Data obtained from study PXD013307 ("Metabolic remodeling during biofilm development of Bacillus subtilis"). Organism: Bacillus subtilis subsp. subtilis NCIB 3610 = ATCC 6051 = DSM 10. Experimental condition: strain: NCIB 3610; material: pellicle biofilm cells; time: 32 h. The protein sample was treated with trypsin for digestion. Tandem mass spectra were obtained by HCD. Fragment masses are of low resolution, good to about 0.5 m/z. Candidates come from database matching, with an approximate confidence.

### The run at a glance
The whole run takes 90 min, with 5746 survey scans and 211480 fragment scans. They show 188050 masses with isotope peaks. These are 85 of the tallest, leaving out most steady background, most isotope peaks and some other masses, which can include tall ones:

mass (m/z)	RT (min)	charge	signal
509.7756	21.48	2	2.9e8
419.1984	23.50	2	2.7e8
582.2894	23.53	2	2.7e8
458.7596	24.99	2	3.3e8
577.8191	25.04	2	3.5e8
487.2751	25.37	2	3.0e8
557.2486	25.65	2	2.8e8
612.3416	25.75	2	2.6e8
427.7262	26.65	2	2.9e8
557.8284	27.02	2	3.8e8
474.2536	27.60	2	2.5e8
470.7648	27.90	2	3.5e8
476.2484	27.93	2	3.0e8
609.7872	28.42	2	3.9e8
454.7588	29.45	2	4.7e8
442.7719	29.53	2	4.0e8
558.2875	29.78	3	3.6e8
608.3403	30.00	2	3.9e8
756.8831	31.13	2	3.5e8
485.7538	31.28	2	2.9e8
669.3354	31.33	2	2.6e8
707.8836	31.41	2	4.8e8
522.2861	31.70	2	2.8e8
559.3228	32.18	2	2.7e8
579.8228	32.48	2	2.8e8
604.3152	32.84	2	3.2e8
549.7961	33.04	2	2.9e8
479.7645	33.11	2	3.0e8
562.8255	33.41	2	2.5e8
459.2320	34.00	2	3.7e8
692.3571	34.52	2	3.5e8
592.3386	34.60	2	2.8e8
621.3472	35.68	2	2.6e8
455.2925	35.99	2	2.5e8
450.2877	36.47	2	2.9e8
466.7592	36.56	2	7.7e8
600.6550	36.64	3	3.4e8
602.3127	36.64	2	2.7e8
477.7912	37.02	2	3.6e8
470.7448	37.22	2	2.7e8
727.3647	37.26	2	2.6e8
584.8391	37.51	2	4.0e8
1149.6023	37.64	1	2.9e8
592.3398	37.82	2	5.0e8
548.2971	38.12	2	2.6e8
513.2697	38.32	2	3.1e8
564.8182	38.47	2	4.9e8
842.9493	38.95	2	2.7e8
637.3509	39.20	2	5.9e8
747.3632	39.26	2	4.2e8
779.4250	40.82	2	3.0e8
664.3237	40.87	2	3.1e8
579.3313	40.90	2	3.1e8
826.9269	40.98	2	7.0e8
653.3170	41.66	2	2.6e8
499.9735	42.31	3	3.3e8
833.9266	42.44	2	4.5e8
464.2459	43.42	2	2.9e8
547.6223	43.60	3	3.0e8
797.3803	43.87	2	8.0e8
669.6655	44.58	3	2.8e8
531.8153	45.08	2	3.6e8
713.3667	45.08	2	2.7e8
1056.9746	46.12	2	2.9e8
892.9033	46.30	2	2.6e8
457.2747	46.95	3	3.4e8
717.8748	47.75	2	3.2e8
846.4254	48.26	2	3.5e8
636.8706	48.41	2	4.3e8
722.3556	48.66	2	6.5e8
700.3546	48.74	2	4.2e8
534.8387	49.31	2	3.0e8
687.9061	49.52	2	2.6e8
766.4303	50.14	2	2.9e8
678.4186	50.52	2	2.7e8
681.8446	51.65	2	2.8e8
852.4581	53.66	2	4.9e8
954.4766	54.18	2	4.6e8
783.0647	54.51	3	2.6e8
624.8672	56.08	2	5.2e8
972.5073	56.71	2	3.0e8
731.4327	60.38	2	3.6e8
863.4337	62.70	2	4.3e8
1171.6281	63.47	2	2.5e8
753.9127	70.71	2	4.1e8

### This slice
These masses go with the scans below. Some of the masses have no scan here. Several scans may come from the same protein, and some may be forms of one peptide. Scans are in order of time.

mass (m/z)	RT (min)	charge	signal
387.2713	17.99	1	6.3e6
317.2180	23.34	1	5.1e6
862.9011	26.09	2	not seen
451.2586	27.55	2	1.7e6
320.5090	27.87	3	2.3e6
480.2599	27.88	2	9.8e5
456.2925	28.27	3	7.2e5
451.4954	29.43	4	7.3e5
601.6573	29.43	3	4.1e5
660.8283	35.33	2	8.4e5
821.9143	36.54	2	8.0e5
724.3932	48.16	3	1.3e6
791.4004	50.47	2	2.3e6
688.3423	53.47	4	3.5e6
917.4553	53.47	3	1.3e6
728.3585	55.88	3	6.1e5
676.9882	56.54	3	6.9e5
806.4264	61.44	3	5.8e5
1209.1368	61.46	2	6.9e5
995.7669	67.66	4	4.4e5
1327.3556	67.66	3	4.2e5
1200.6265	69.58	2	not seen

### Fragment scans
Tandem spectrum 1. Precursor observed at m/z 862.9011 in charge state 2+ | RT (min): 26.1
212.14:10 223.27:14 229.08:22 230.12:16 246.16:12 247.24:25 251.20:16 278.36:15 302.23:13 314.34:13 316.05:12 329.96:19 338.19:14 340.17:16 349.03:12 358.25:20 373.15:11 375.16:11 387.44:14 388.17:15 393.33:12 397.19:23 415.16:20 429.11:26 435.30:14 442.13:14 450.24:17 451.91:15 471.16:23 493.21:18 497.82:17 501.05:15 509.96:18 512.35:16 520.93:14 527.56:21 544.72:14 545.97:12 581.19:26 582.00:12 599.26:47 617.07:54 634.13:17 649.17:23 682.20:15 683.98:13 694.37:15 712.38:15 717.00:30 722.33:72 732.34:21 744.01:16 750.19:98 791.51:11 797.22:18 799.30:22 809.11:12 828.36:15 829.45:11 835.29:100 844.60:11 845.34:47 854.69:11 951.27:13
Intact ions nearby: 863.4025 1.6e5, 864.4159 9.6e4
Candidate: no reliable match

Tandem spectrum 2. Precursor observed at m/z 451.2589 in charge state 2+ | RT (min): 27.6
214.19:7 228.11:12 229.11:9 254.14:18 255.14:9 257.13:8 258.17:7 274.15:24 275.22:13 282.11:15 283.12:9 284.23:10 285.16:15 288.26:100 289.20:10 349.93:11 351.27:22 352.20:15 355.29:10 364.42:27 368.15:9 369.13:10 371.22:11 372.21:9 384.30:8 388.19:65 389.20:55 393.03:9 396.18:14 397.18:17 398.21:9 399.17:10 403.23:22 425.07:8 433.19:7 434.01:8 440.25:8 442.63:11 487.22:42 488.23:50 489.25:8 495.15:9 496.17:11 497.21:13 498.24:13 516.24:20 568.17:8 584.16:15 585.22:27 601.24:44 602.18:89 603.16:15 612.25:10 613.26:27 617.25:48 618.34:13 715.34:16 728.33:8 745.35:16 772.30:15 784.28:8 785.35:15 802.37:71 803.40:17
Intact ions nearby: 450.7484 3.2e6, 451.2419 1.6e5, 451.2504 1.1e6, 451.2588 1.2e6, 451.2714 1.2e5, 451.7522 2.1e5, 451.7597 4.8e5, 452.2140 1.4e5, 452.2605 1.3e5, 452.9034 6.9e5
Candidate: VGQTLDIR, firm, 99%
Protein: Uncharacterized protein YmzB (ymzB, O31786)
Identified fragments: 257.13 [a3], 285.16 [b3], 288.26 [y2], 368.15 [b4-H2O], 369.13 [b4-NH3], 403.23 [y3], 516.24 [y4], 617.25 [y5], 618.34 [y5 isotope], 728.33 [y6-NH3], 745.35 [y6], 784.28 [y7-H2O], 802.37 [y7], 803.40 [y7 isotope]

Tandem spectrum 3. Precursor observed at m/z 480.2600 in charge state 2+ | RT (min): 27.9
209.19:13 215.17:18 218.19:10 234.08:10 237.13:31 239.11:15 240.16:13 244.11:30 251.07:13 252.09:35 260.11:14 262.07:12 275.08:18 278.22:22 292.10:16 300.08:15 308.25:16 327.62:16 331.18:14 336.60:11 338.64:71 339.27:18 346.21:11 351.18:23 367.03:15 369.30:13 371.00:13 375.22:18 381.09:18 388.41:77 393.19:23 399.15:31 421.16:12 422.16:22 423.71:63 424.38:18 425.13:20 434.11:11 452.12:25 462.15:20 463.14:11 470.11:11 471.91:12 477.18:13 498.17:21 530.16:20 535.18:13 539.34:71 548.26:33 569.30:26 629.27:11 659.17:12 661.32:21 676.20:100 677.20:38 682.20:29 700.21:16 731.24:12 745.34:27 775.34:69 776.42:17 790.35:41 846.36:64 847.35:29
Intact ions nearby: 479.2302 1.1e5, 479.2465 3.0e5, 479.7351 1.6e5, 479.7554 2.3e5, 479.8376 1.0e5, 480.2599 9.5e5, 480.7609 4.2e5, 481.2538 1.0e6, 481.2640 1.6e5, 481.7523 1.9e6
Candidate: IAVHNFMK, firm, 99%
Protein: Thiol-disulfide oxidoreductase ResA (resA, P35160)
Identified fragments: 260.11 [y2-H2O], 278.22 [y2], 338.64 [y5 2+], 388.41 [y6 2+], 421.16 [b4], 423.71 [y7 2+], 425.13 [y3], 535.18 [b5], 539.34 [y4], 676.20 [y5], 677.20 [y5 isotope], 682.20 [b6], 775.34 [y6], 776.42 [y6 isotope], 846.36 [y7], 847.35 [y7 isotope]

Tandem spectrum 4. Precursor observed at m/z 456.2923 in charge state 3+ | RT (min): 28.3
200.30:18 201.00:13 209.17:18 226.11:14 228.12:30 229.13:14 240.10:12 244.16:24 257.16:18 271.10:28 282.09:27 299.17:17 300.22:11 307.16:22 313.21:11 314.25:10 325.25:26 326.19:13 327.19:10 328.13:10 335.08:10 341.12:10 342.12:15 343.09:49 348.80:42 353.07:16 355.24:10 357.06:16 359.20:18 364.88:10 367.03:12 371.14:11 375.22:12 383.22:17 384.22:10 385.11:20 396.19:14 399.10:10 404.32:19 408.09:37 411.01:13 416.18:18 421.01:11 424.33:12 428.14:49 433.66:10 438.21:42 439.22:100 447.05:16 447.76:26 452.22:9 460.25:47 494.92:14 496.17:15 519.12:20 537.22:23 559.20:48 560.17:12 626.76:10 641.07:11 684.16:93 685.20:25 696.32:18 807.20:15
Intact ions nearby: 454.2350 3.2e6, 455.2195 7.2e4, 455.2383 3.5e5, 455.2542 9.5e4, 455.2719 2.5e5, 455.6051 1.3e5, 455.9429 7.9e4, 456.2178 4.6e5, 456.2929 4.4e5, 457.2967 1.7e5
Candidate: unidentified

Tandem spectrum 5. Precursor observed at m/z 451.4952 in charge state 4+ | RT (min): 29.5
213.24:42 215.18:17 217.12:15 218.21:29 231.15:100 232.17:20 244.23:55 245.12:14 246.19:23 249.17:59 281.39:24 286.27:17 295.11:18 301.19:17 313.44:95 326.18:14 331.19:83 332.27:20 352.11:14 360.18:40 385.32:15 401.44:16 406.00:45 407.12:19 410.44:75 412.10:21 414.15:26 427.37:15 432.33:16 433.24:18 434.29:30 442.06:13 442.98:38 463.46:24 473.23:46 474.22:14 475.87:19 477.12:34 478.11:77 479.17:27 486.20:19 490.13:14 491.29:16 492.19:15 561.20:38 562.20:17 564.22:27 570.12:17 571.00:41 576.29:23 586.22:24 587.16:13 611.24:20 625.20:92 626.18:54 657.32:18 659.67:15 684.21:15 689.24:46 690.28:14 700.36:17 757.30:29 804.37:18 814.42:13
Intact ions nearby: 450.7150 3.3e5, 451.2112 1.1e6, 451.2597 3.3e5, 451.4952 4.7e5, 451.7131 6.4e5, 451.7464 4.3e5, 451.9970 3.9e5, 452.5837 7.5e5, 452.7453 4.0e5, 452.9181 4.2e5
Candidate: LAYHHVELGVLHSEAK, good, 90%
Protein: Probable ATP-dependent RNA helicase YfmL (yfmL, O34750)
Identified fragments: 218.21 [y2], 434.29 [y4], 477.12 [y9 2+]

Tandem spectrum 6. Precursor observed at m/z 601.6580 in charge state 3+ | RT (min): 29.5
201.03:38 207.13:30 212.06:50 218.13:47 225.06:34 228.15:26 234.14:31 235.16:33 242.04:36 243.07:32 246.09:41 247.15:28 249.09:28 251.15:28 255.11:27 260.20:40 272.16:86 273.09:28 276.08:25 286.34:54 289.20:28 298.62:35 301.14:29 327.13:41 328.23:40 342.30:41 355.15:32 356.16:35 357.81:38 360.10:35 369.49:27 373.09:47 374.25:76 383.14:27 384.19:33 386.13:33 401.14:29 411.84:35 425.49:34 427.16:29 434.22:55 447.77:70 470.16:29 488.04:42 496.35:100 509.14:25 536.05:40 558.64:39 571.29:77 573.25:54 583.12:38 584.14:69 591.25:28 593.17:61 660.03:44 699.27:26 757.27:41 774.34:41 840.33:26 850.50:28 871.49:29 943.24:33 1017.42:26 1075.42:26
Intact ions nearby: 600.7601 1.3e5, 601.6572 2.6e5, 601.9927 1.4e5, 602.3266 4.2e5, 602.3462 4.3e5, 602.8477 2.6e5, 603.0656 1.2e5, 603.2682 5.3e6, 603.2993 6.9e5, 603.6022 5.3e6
Candidate: LAYHHVELGVLHSEAK, firm, 99%
Protein: Probable ATP-dependent RNA helicase YfmL (yfmL, O34750)
Identified fragments: 218.13 [y2], 434.22 [y4], 571.29 [y5], 591.25 [y11 2+], 660.03 [y12 2+], 840.33 [y8], 850.50 [b7]

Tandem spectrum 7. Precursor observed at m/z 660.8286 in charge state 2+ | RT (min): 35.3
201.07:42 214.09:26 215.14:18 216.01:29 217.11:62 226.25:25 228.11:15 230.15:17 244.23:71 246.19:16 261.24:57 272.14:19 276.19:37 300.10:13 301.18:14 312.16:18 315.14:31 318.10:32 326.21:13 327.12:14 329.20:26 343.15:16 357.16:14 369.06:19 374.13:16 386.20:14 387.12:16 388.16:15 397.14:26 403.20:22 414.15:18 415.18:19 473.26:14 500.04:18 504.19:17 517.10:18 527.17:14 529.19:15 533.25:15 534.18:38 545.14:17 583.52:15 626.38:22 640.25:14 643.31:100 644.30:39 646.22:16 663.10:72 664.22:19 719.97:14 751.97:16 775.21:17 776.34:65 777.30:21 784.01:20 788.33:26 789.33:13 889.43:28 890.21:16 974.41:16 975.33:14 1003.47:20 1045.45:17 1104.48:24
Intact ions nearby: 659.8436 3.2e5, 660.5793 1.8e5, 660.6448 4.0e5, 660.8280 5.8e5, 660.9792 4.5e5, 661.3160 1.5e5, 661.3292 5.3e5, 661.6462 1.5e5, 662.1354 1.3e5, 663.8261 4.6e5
Candidate: QDMSALLSQAEK, good, 90%
Protein: Putative transcriptional regulator protein YobU (yobU, O34637)
Identified fragments: 216.01 [a2], 226.25 [b2-H2O], 244.23 [b2], 276.19 [y2], 329.20 [y3-H2O or y6-H2O 2+], 357.16 [b3-H2O], 533.25 [b5], 646.22 [b6], 788.33 [y7], 789.33 [y7 isotope], 974.41 [b9], 1045.45 [b10]

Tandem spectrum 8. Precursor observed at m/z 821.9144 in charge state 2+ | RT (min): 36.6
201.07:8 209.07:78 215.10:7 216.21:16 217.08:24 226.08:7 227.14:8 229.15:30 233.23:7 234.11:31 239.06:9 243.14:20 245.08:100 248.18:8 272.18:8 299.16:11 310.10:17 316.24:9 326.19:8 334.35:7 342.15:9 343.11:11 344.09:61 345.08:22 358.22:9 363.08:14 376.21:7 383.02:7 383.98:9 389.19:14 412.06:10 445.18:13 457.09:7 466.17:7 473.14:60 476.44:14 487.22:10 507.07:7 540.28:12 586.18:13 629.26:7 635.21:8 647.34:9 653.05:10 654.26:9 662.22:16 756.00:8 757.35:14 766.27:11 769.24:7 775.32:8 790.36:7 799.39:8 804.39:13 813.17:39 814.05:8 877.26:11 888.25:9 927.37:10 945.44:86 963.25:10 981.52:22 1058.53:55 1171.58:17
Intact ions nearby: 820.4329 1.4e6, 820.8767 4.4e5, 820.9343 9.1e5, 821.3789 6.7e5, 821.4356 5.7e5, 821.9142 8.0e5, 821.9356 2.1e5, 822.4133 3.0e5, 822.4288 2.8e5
Candidate: AHTNTQLSQWLESK, firm, 99%
Protein: Uncharacterized protein YmzB (ymzB, O31786)
Identified fragments: 209.07 [b2], 217.08 [y2-NH3], 234.11 [y2], 310.10 [b3], 363.08 [y3], 476.44 [y4], 507.07 [b5-H2O], 635.21 [b6-H2O], 653.05 [b6], 662.22 [y5], 766.27 [b7], 790.36 [y6], 813.17 [prec-H2O 2+], 877.26 [y7], 981.52 [b9]

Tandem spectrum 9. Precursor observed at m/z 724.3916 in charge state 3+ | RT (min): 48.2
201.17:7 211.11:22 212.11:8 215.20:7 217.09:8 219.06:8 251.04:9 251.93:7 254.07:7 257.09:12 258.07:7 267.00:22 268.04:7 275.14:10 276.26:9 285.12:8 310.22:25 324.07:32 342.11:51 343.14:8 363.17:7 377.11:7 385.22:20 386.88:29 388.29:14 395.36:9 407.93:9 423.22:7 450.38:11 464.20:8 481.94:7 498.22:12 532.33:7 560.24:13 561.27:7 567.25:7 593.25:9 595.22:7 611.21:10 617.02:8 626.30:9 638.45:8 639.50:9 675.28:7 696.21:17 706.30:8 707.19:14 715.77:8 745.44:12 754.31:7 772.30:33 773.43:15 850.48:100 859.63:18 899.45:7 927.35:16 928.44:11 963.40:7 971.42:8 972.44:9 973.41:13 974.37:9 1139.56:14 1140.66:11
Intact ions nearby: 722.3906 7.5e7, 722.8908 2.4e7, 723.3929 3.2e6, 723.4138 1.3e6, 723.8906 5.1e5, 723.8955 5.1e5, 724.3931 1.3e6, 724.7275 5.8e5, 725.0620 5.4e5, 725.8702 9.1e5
Candidate: unidentified

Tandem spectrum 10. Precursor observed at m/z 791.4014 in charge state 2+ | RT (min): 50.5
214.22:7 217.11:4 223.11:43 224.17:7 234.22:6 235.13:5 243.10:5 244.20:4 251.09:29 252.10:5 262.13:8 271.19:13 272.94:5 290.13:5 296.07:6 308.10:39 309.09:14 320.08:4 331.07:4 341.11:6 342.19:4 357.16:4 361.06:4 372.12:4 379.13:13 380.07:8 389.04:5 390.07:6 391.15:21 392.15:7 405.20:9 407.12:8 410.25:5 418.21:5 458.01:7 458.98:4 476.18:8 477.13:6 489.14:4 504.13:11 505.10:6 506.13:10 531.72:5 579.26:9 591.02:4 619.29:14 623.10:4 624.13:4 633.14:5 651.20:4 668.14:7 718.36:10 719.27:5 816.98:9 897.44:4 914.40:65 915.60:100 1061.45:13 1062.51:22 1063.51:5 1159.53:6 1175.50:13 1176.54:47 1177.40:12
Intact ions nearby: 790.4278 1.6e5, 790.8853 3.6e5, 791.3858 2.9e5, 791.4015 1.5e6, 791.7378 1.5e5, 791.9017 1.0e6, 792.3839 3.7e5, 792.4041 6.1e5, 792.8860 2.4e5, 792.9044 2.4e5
Candidate: SYGVNFPVVLDTDR, firm, 99%
Protein: Thiol-disulfide oxidoreductase ResA (resA, P35160)
Identified fragments: 223.11 [a2], 251.09 [b2], 308.10 [b3], 379.13 [a4], 389.04 [b4-H2O], 391.15 [y3], 392.15 [y3 isotope], 407.12 [b4], 489.14 [y4-NH3], 504.13 [b5-NH3], 506.13 [y4], 579.26 [y10-H2O 2+], 619.29 [y5], 651.20 [b6-NH3], 668.14 [b6], 718.36 [y6], 719.27 [y6 isotope], 897.44 [y8-NH3], 914.40 [y8], 1061.45 [y9], 1175.50 [y10]

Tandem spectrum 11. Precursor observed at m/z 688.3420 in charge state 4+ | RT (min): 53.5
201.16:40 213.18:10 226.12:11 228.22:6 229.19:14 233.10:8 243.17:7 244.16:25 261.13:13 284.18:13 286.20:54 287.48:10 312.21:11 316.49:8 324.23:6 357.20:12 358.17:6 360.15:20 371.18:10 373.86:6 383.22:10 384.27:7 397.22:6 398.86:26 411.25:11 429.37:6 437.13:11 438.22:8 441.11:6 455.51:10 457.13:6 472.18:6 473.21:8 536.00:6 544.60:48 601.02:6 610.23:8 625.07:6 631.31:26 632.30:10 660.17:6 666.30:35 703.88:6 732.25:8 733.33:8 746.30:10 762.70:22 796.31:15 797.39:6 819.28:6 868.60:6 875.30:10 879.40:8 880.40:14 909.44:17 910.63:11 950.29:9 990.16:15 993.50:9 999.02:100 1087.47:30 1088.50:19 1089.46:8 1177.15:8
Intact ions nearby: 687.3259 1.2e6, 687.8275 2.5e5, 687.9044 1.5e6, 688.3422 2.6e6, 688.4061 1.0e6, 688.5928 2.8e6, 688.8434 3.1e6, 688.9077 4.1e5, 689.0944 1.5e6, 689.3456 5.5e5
Candidate: GLDIENLPYVIHADIPDEDGYVHR, firm, 99%
Protein: Probable ATP-dependent RNA helicase YfmL (yfmL, O34750)
Identified fragments: 286.20 [b3], 312.21 [y2], 371.18 [a4], 373.86 [y6 2+], 411.25 [y3], 544.60 [y9 2+], 601.02 [y10 2+], 631.31 [y5], 632.30 [y5 isotope], 666.30 [y17 3+], 746.30 [y6], 762.70 [y13 2+], 868.60 [y15 2+], 875.30 [y7], 950.29 [y16 2+], 1087.47 [y9], 1088.50 [y9 isotope]

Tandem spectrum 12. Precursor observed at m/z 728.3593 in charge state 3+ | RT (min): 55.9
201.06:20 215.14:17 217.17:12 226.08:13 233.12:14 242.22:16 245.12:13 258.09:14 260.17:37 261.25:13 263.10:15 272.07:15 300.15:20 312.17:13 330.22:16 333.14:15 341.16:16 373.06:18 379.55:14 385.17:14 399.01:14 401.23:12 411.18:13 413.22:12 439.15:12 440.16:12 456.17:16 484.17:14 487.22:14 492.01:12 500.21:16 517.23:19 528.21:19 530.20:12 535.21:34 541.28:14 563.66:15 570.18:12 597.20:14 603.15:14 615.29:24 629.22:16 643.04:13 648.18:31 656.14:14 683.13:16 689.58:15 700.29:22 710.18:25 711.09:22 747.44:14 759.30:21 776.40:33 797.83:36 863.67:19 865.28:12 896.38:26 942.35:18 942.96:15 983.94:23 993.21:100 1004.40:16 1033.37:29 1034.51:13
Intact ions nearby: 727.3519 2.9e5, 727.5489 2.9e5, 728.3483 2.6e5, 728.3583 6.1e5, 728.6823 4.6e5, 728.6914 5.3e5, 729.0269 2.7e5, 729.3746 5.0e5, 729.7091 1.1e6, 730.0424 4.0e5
Candidate: VVTGTMTESMIHDYMNLIK, firm, 99%
Protein: Thiol-disulfide oxidoreductase ResA (resA, P35160)
Identified fragments: 260.17 [y2], 300.15 [b3], 440.16 [b5-H2O], 487.22 [y4], 517.23 [y8 2+], 747.44 [y12 2+], 797.83 [y13 2+], 896.38 [y7], 942.35 [y16 2+], 993.21 [y17 2+], 1033.37 [y8], 1034.51 [y8 isotope]

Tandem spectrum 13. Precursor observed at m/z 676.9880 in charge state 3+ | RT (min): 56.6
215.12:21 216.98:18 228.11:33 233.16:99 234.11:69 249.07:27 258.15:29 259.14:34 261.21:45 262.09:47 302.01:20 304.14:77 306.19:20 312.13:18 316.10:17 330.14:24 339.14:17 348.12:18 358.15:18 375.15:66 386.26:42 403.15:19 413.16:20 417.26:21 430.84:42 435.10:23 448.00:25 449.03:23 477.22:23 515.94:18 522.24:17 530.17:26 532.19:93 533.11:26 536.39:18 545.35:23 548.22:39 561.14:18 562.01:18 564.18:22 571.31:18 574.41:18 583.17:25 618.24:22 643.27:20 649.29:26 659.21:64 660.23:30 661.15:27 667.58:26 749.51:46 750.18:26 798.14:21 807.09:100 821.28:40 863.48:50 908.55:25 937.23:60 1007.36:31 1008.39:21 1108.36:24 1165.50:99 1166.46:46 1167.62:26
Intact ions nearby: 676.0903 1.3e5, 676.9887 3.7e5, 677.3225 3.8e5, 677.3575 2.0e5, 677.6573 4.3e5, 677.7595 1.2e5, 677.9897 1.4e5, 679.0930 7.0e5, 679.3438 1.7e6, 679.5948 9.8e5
Candidate: GVFLNFWGTWC[Carbamidomethyl]EPC[Carbamidomethyl]KK, firm, 99%
Protein: Thiol-disulfide oxidoreductase ResA (resA, P35160)
Identified fragments: 258.15 [y2-NH3], 304.14 [b3], 417.26 [b4], 435.10 [y3], 532.19 [y4], 533.11 [y4 isotope], 583.17 [y9 2+], 643.27 [y5-H2O], 750.18 [y11 2+], 807.09 [y12 2+], 821.28 [y6], 863.48 [y13 2+], 937.23 [y14 2+], 1007.36 [y7], 1008.39 [y7 isotope], 1108.36 [y8], 1165.50 [y9], 1166.46 [y9 isotope]

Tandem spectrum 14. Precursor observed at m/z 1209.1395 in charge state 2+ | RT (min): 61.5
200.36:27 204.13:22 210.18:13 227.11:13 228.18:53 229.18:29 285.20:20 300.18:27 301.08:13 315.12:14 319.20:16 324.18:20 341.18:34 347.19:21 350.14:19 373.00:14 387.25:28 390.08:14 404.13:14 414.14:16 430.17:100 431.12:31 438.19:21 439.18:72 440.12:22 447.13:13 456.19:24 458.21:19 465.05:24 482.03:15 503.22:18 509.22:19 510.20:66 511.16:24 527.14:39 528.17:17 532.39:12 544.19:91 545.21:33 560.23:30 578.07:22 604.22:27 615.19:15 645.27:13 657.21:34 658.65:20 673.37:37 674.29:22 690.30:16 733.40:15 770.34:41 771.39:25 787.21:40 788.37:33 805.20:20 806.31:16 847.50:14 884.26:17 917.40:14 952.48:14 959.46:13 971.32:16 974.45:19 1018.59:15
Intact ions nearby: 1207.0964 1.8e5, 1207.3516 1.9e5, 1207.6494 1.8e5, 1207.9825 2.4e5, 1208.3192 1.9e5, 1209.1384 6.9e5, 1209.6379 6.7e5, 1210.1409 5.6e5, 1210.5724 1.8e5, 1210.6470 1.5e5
Candidate: QVLDAYDVSPLPTTFLINPEGK, firm, 99%
Protein: Thiol-disulfide oxidoreductase ResA (resA, P35160)
Identified fragments: 204.13 [y2], 228.18 [b2], 315.12 [y3-H2O], 324.18 [b3-NH3], 341.18 [b3], 430.17 [y4], 431.12 [y4 isotope], 438.19 [b4-H2O], 439.18 [b4-NH3], 440.12 [b4-NH3 isotope], 456.19 [b4], 509.22 [b5-H2O], 510.20 [b5-NH3], 511.16 [b5-NH3 isotope], 527.14 [b5], 528.17 [b5 isotope], 544.19 [y5], 545.21 [y5 isotope], 657.21 [y6], 690.30 [b6], 770.34 [y7], 771.39 [y7 isotope], 787.21 [b7-H2O], 805.20 [b7], 917.40 [y8], 974.45 [b9-NH3], 1018.59 [y9]

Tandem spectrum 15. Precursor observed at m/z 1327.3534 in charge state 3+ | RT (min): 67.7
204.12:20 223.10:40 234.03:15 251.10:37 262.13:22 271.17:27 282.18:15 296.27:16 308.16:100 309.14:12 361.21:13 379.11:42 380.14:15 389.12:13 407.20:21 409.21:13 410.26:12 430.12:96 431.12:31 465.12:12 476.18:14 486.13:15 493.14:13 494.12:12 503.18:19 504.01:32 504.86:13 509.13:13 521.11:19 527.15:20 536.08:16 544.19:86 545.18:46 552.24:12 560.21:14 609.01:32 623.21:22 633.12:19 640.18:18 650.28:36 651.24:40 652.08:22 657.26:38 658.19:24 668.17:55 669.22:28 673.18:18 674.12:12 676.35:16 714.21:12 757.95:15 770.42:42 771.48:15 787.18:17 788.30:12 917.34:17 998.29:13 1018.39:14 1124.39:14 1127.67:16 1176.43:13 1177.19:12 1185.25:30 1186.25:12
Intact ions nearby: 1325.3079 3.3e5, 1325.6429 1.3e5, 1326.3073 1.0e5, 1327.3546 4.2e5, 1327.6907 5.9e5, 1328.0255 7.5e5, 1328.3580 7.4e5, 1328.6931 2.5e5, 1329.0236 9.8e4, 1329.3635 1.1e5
Against scan 14, the neutral mass is about 1562.77 Da heavier. The peaks in common include scan 14's y2, y4, y5, y6, y7, y8 and y9.
Candidate: SYGVNFPVVLDTDRQVLDAYDVSPLPTTFLINPEGK, good, 90%
Protein: Thiol-disulfide oxidoreductase ResA (resA, P35160)
Identified fragments: 204.12 [y2], 223.10 [a2], 251.10 [b2], 308.16 [b3], 389.12 [b4-H2O], 407.20 [b4], 430.12 [y4], 431.12 [y4 isotope], 503.18 [b5-H2O], 521.11 [b5], 527.15 [y5-NH3], 544.19 [y5], 609.01 [y11 2+], 650.28 [b6-H2O], 651.24 [b6-NH3], 652.08 [b6-NH3 isotope], 657.26 [y6], 668.17 [b6], 669.22 [b6 isotope], 770.42 [y7], 771.48 [y7 isotope], 917.34 [y8], 1018.39 [y9]

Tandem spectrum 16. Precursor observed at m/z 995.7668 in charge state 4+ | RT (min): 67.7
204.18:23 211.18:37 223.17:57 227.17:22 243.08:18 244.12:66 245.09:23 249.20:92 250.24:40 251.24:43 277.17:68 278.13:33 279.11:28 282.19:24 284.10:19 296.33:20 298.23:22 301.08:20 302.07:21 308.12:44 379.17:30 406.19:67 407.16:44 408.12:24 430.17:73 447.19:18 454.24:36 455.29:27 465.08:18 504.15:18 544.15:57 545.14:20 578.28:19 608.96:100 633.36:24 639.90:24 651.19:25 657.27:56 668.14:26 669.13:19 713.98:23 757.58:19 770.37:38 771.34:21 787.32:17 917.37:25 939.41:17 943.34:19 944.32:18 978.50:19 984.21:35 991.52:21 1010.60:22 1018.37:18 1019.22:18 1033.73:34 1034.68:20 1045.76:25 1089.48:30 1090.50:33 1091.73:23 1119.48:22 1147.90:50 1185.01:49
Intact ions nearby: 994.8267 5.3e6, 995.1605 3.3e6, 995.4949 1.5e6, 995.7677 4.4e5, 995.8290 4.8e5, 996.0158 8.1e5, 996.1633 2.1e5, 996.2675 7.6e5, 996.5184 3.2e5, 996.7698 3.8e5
Same neutral mass as scan 15, in a different charge state and at about the same time. Shared peaks include that scan's y2, y4, y5, y6, y7, y8, y9 and y11 2+.
Candidate: SYGVNFPVVLDTDRQVLDAYDVSPLPTTFLINPEGK, good, 90%
Protein: Thiol-disulfide oxidoreductase ResA (resA, P35160)
Identified fragments: 204.18 [y2], 223.17 [a2], 308.12 [b3], 430.17 [y4], 504.15 [b5-NH3], 544.15 [y5], 545.14 [y5 isotope], 608.96 [y11 2+], 651.19 [b6-NH3], 657.27 [y6], 668.14 [b6], 713.98 [y13 2+], 757.58 [y14 2+], 770.37 [y7], 771.34 [y7 isotope], 917.37 [y8], 991.52 [prec-H2O 4+], 1018.37 [y9], 1045.76 [b19 2+], 1119.48 [y10], 1185.01 [b21 2+]

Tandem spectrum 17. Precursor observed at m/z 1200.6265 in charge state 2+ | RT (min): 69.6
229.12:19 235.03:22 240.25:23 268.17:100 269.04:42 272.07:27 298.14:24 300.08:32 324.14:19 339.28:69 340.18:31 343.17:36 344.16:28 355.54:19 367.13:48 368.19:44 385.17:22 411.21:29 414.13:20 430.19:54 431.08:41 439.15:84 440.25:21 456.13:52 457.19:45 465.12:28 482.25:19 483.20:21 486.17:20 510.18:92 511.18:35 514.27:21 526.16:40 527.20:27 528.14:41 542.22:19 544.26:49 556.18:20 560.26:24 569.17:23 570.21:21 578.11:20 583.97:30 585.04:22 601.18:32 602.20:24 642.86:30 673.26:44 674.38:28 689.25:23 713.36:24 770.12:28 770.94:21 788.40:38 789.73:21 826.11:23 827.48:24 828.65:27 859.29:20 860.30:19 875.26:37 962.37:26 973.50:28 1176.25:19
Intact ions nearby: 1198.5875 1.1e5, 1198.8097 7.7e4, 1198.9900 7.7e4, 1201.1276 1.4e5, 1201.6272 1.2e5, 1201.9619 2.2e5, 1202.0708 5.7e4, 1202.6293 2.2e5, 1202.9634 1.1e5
Against scan 14, this peptide measures about 17.03 Da lighter. Shared peaks include that scan's y4 and y5. Shifted by that mass: scan 14's b3 to 324.14, b4 to 439.15, b5 to 510.18, b6 to 673.26, b7 to 788.40.
Candidate: [Gln->pyro-Glu]-QVLDAYDVSPLPTTFLINPEGK, good, 90%
Protein: Thiol-disulfide oxidoreductase ResA (resA, P35160)
Identified fragments: 324.14 [b3], 411.21 [a4], 430.19 [y4], 439.15 [b4], 440.25 [b4 isotope], 482.25 [a5], 510.18 [b5], 511.18 [b5 isotope], 544.26 [y5], 673.26 [b6], 788.40 [b7], 859.29 [a8]

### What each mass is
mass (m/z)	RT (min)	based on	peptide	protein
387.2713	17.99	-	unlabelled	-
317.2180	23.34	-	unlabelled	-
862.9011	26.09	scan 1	unlabelled	-
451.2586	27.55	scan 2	VGQTLDIR	ymzB
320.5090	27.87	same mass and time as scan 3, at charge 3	IAVHNFMK	resA
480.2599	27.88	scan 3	IAVHNFMK	resA
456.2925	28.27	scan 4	unlabelled	-
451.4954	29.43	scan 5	LAYHHVELGVLHSEAK	yfmL
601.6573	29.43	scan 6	LAYHHVELGVLHSEAK	yfmL
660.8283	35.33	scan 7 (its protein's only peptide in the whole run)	QDMSALLSQAEK	yobU (rests on one peptide)
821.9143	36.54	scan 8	AHTNTQLSQWLESK	ymzB
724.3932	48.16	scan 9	unlabelled	-
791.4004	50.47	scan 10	SYGVNFPVVLDTDR	resA
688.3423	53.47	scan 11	GLDIENLPYVIHADIPDEDGYVHR	yfmL
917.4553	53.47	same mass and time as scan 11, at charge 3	GLDIENLPYVIHADIPDEDGYVHR	yfmL
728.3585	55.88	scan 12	VVTGTMTESMIHDYMNLIK	resA
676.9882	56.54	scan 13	GVFLNFWGTWC[Carbamidomethyl]EPC[Carbamidomethyl]KK	resA
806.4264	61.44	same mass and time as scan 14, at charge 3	QVLDAYDVSPLPTTFLINPEGK	resA
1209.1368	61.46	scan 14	QVLDAYDVSPLPTTFLINPEGK	resA
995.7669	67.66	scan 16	SYGVNFPVVLDTDRQVLDAYDVSPLPTTFLINPEGK	resA
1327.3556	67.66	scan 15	SYGVNFPVVLDTDRQVLDAYDVSPLPTTFLINPEGK	resA
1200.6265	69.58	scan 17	[Gln->pyro-Glu]-QVLDAYDVSPLPTTFLINPEGK	resA

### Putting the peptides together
- Scans 2 and 8: 2 peptides of Uncharacterized protein YmzB (ymzB, O31786). These scans cover residues 2-23 of its 118 residues.
- Scans 3, 10, 12, 13, 14, 15, 16 and 17: 6 peptides of Thiol-disulfide oxidoreductase ResA (resA, P35160). These scans cover residues 64-79, 108-151 and 155-173 of its 179 residues.
- Scans 5, 6 and 11: 2 peptides of Probable ATP-dependent RNA helicase YfmL (yfmL, O34750). These scans cover residues 261-276 and 304-327 of its 376 residues.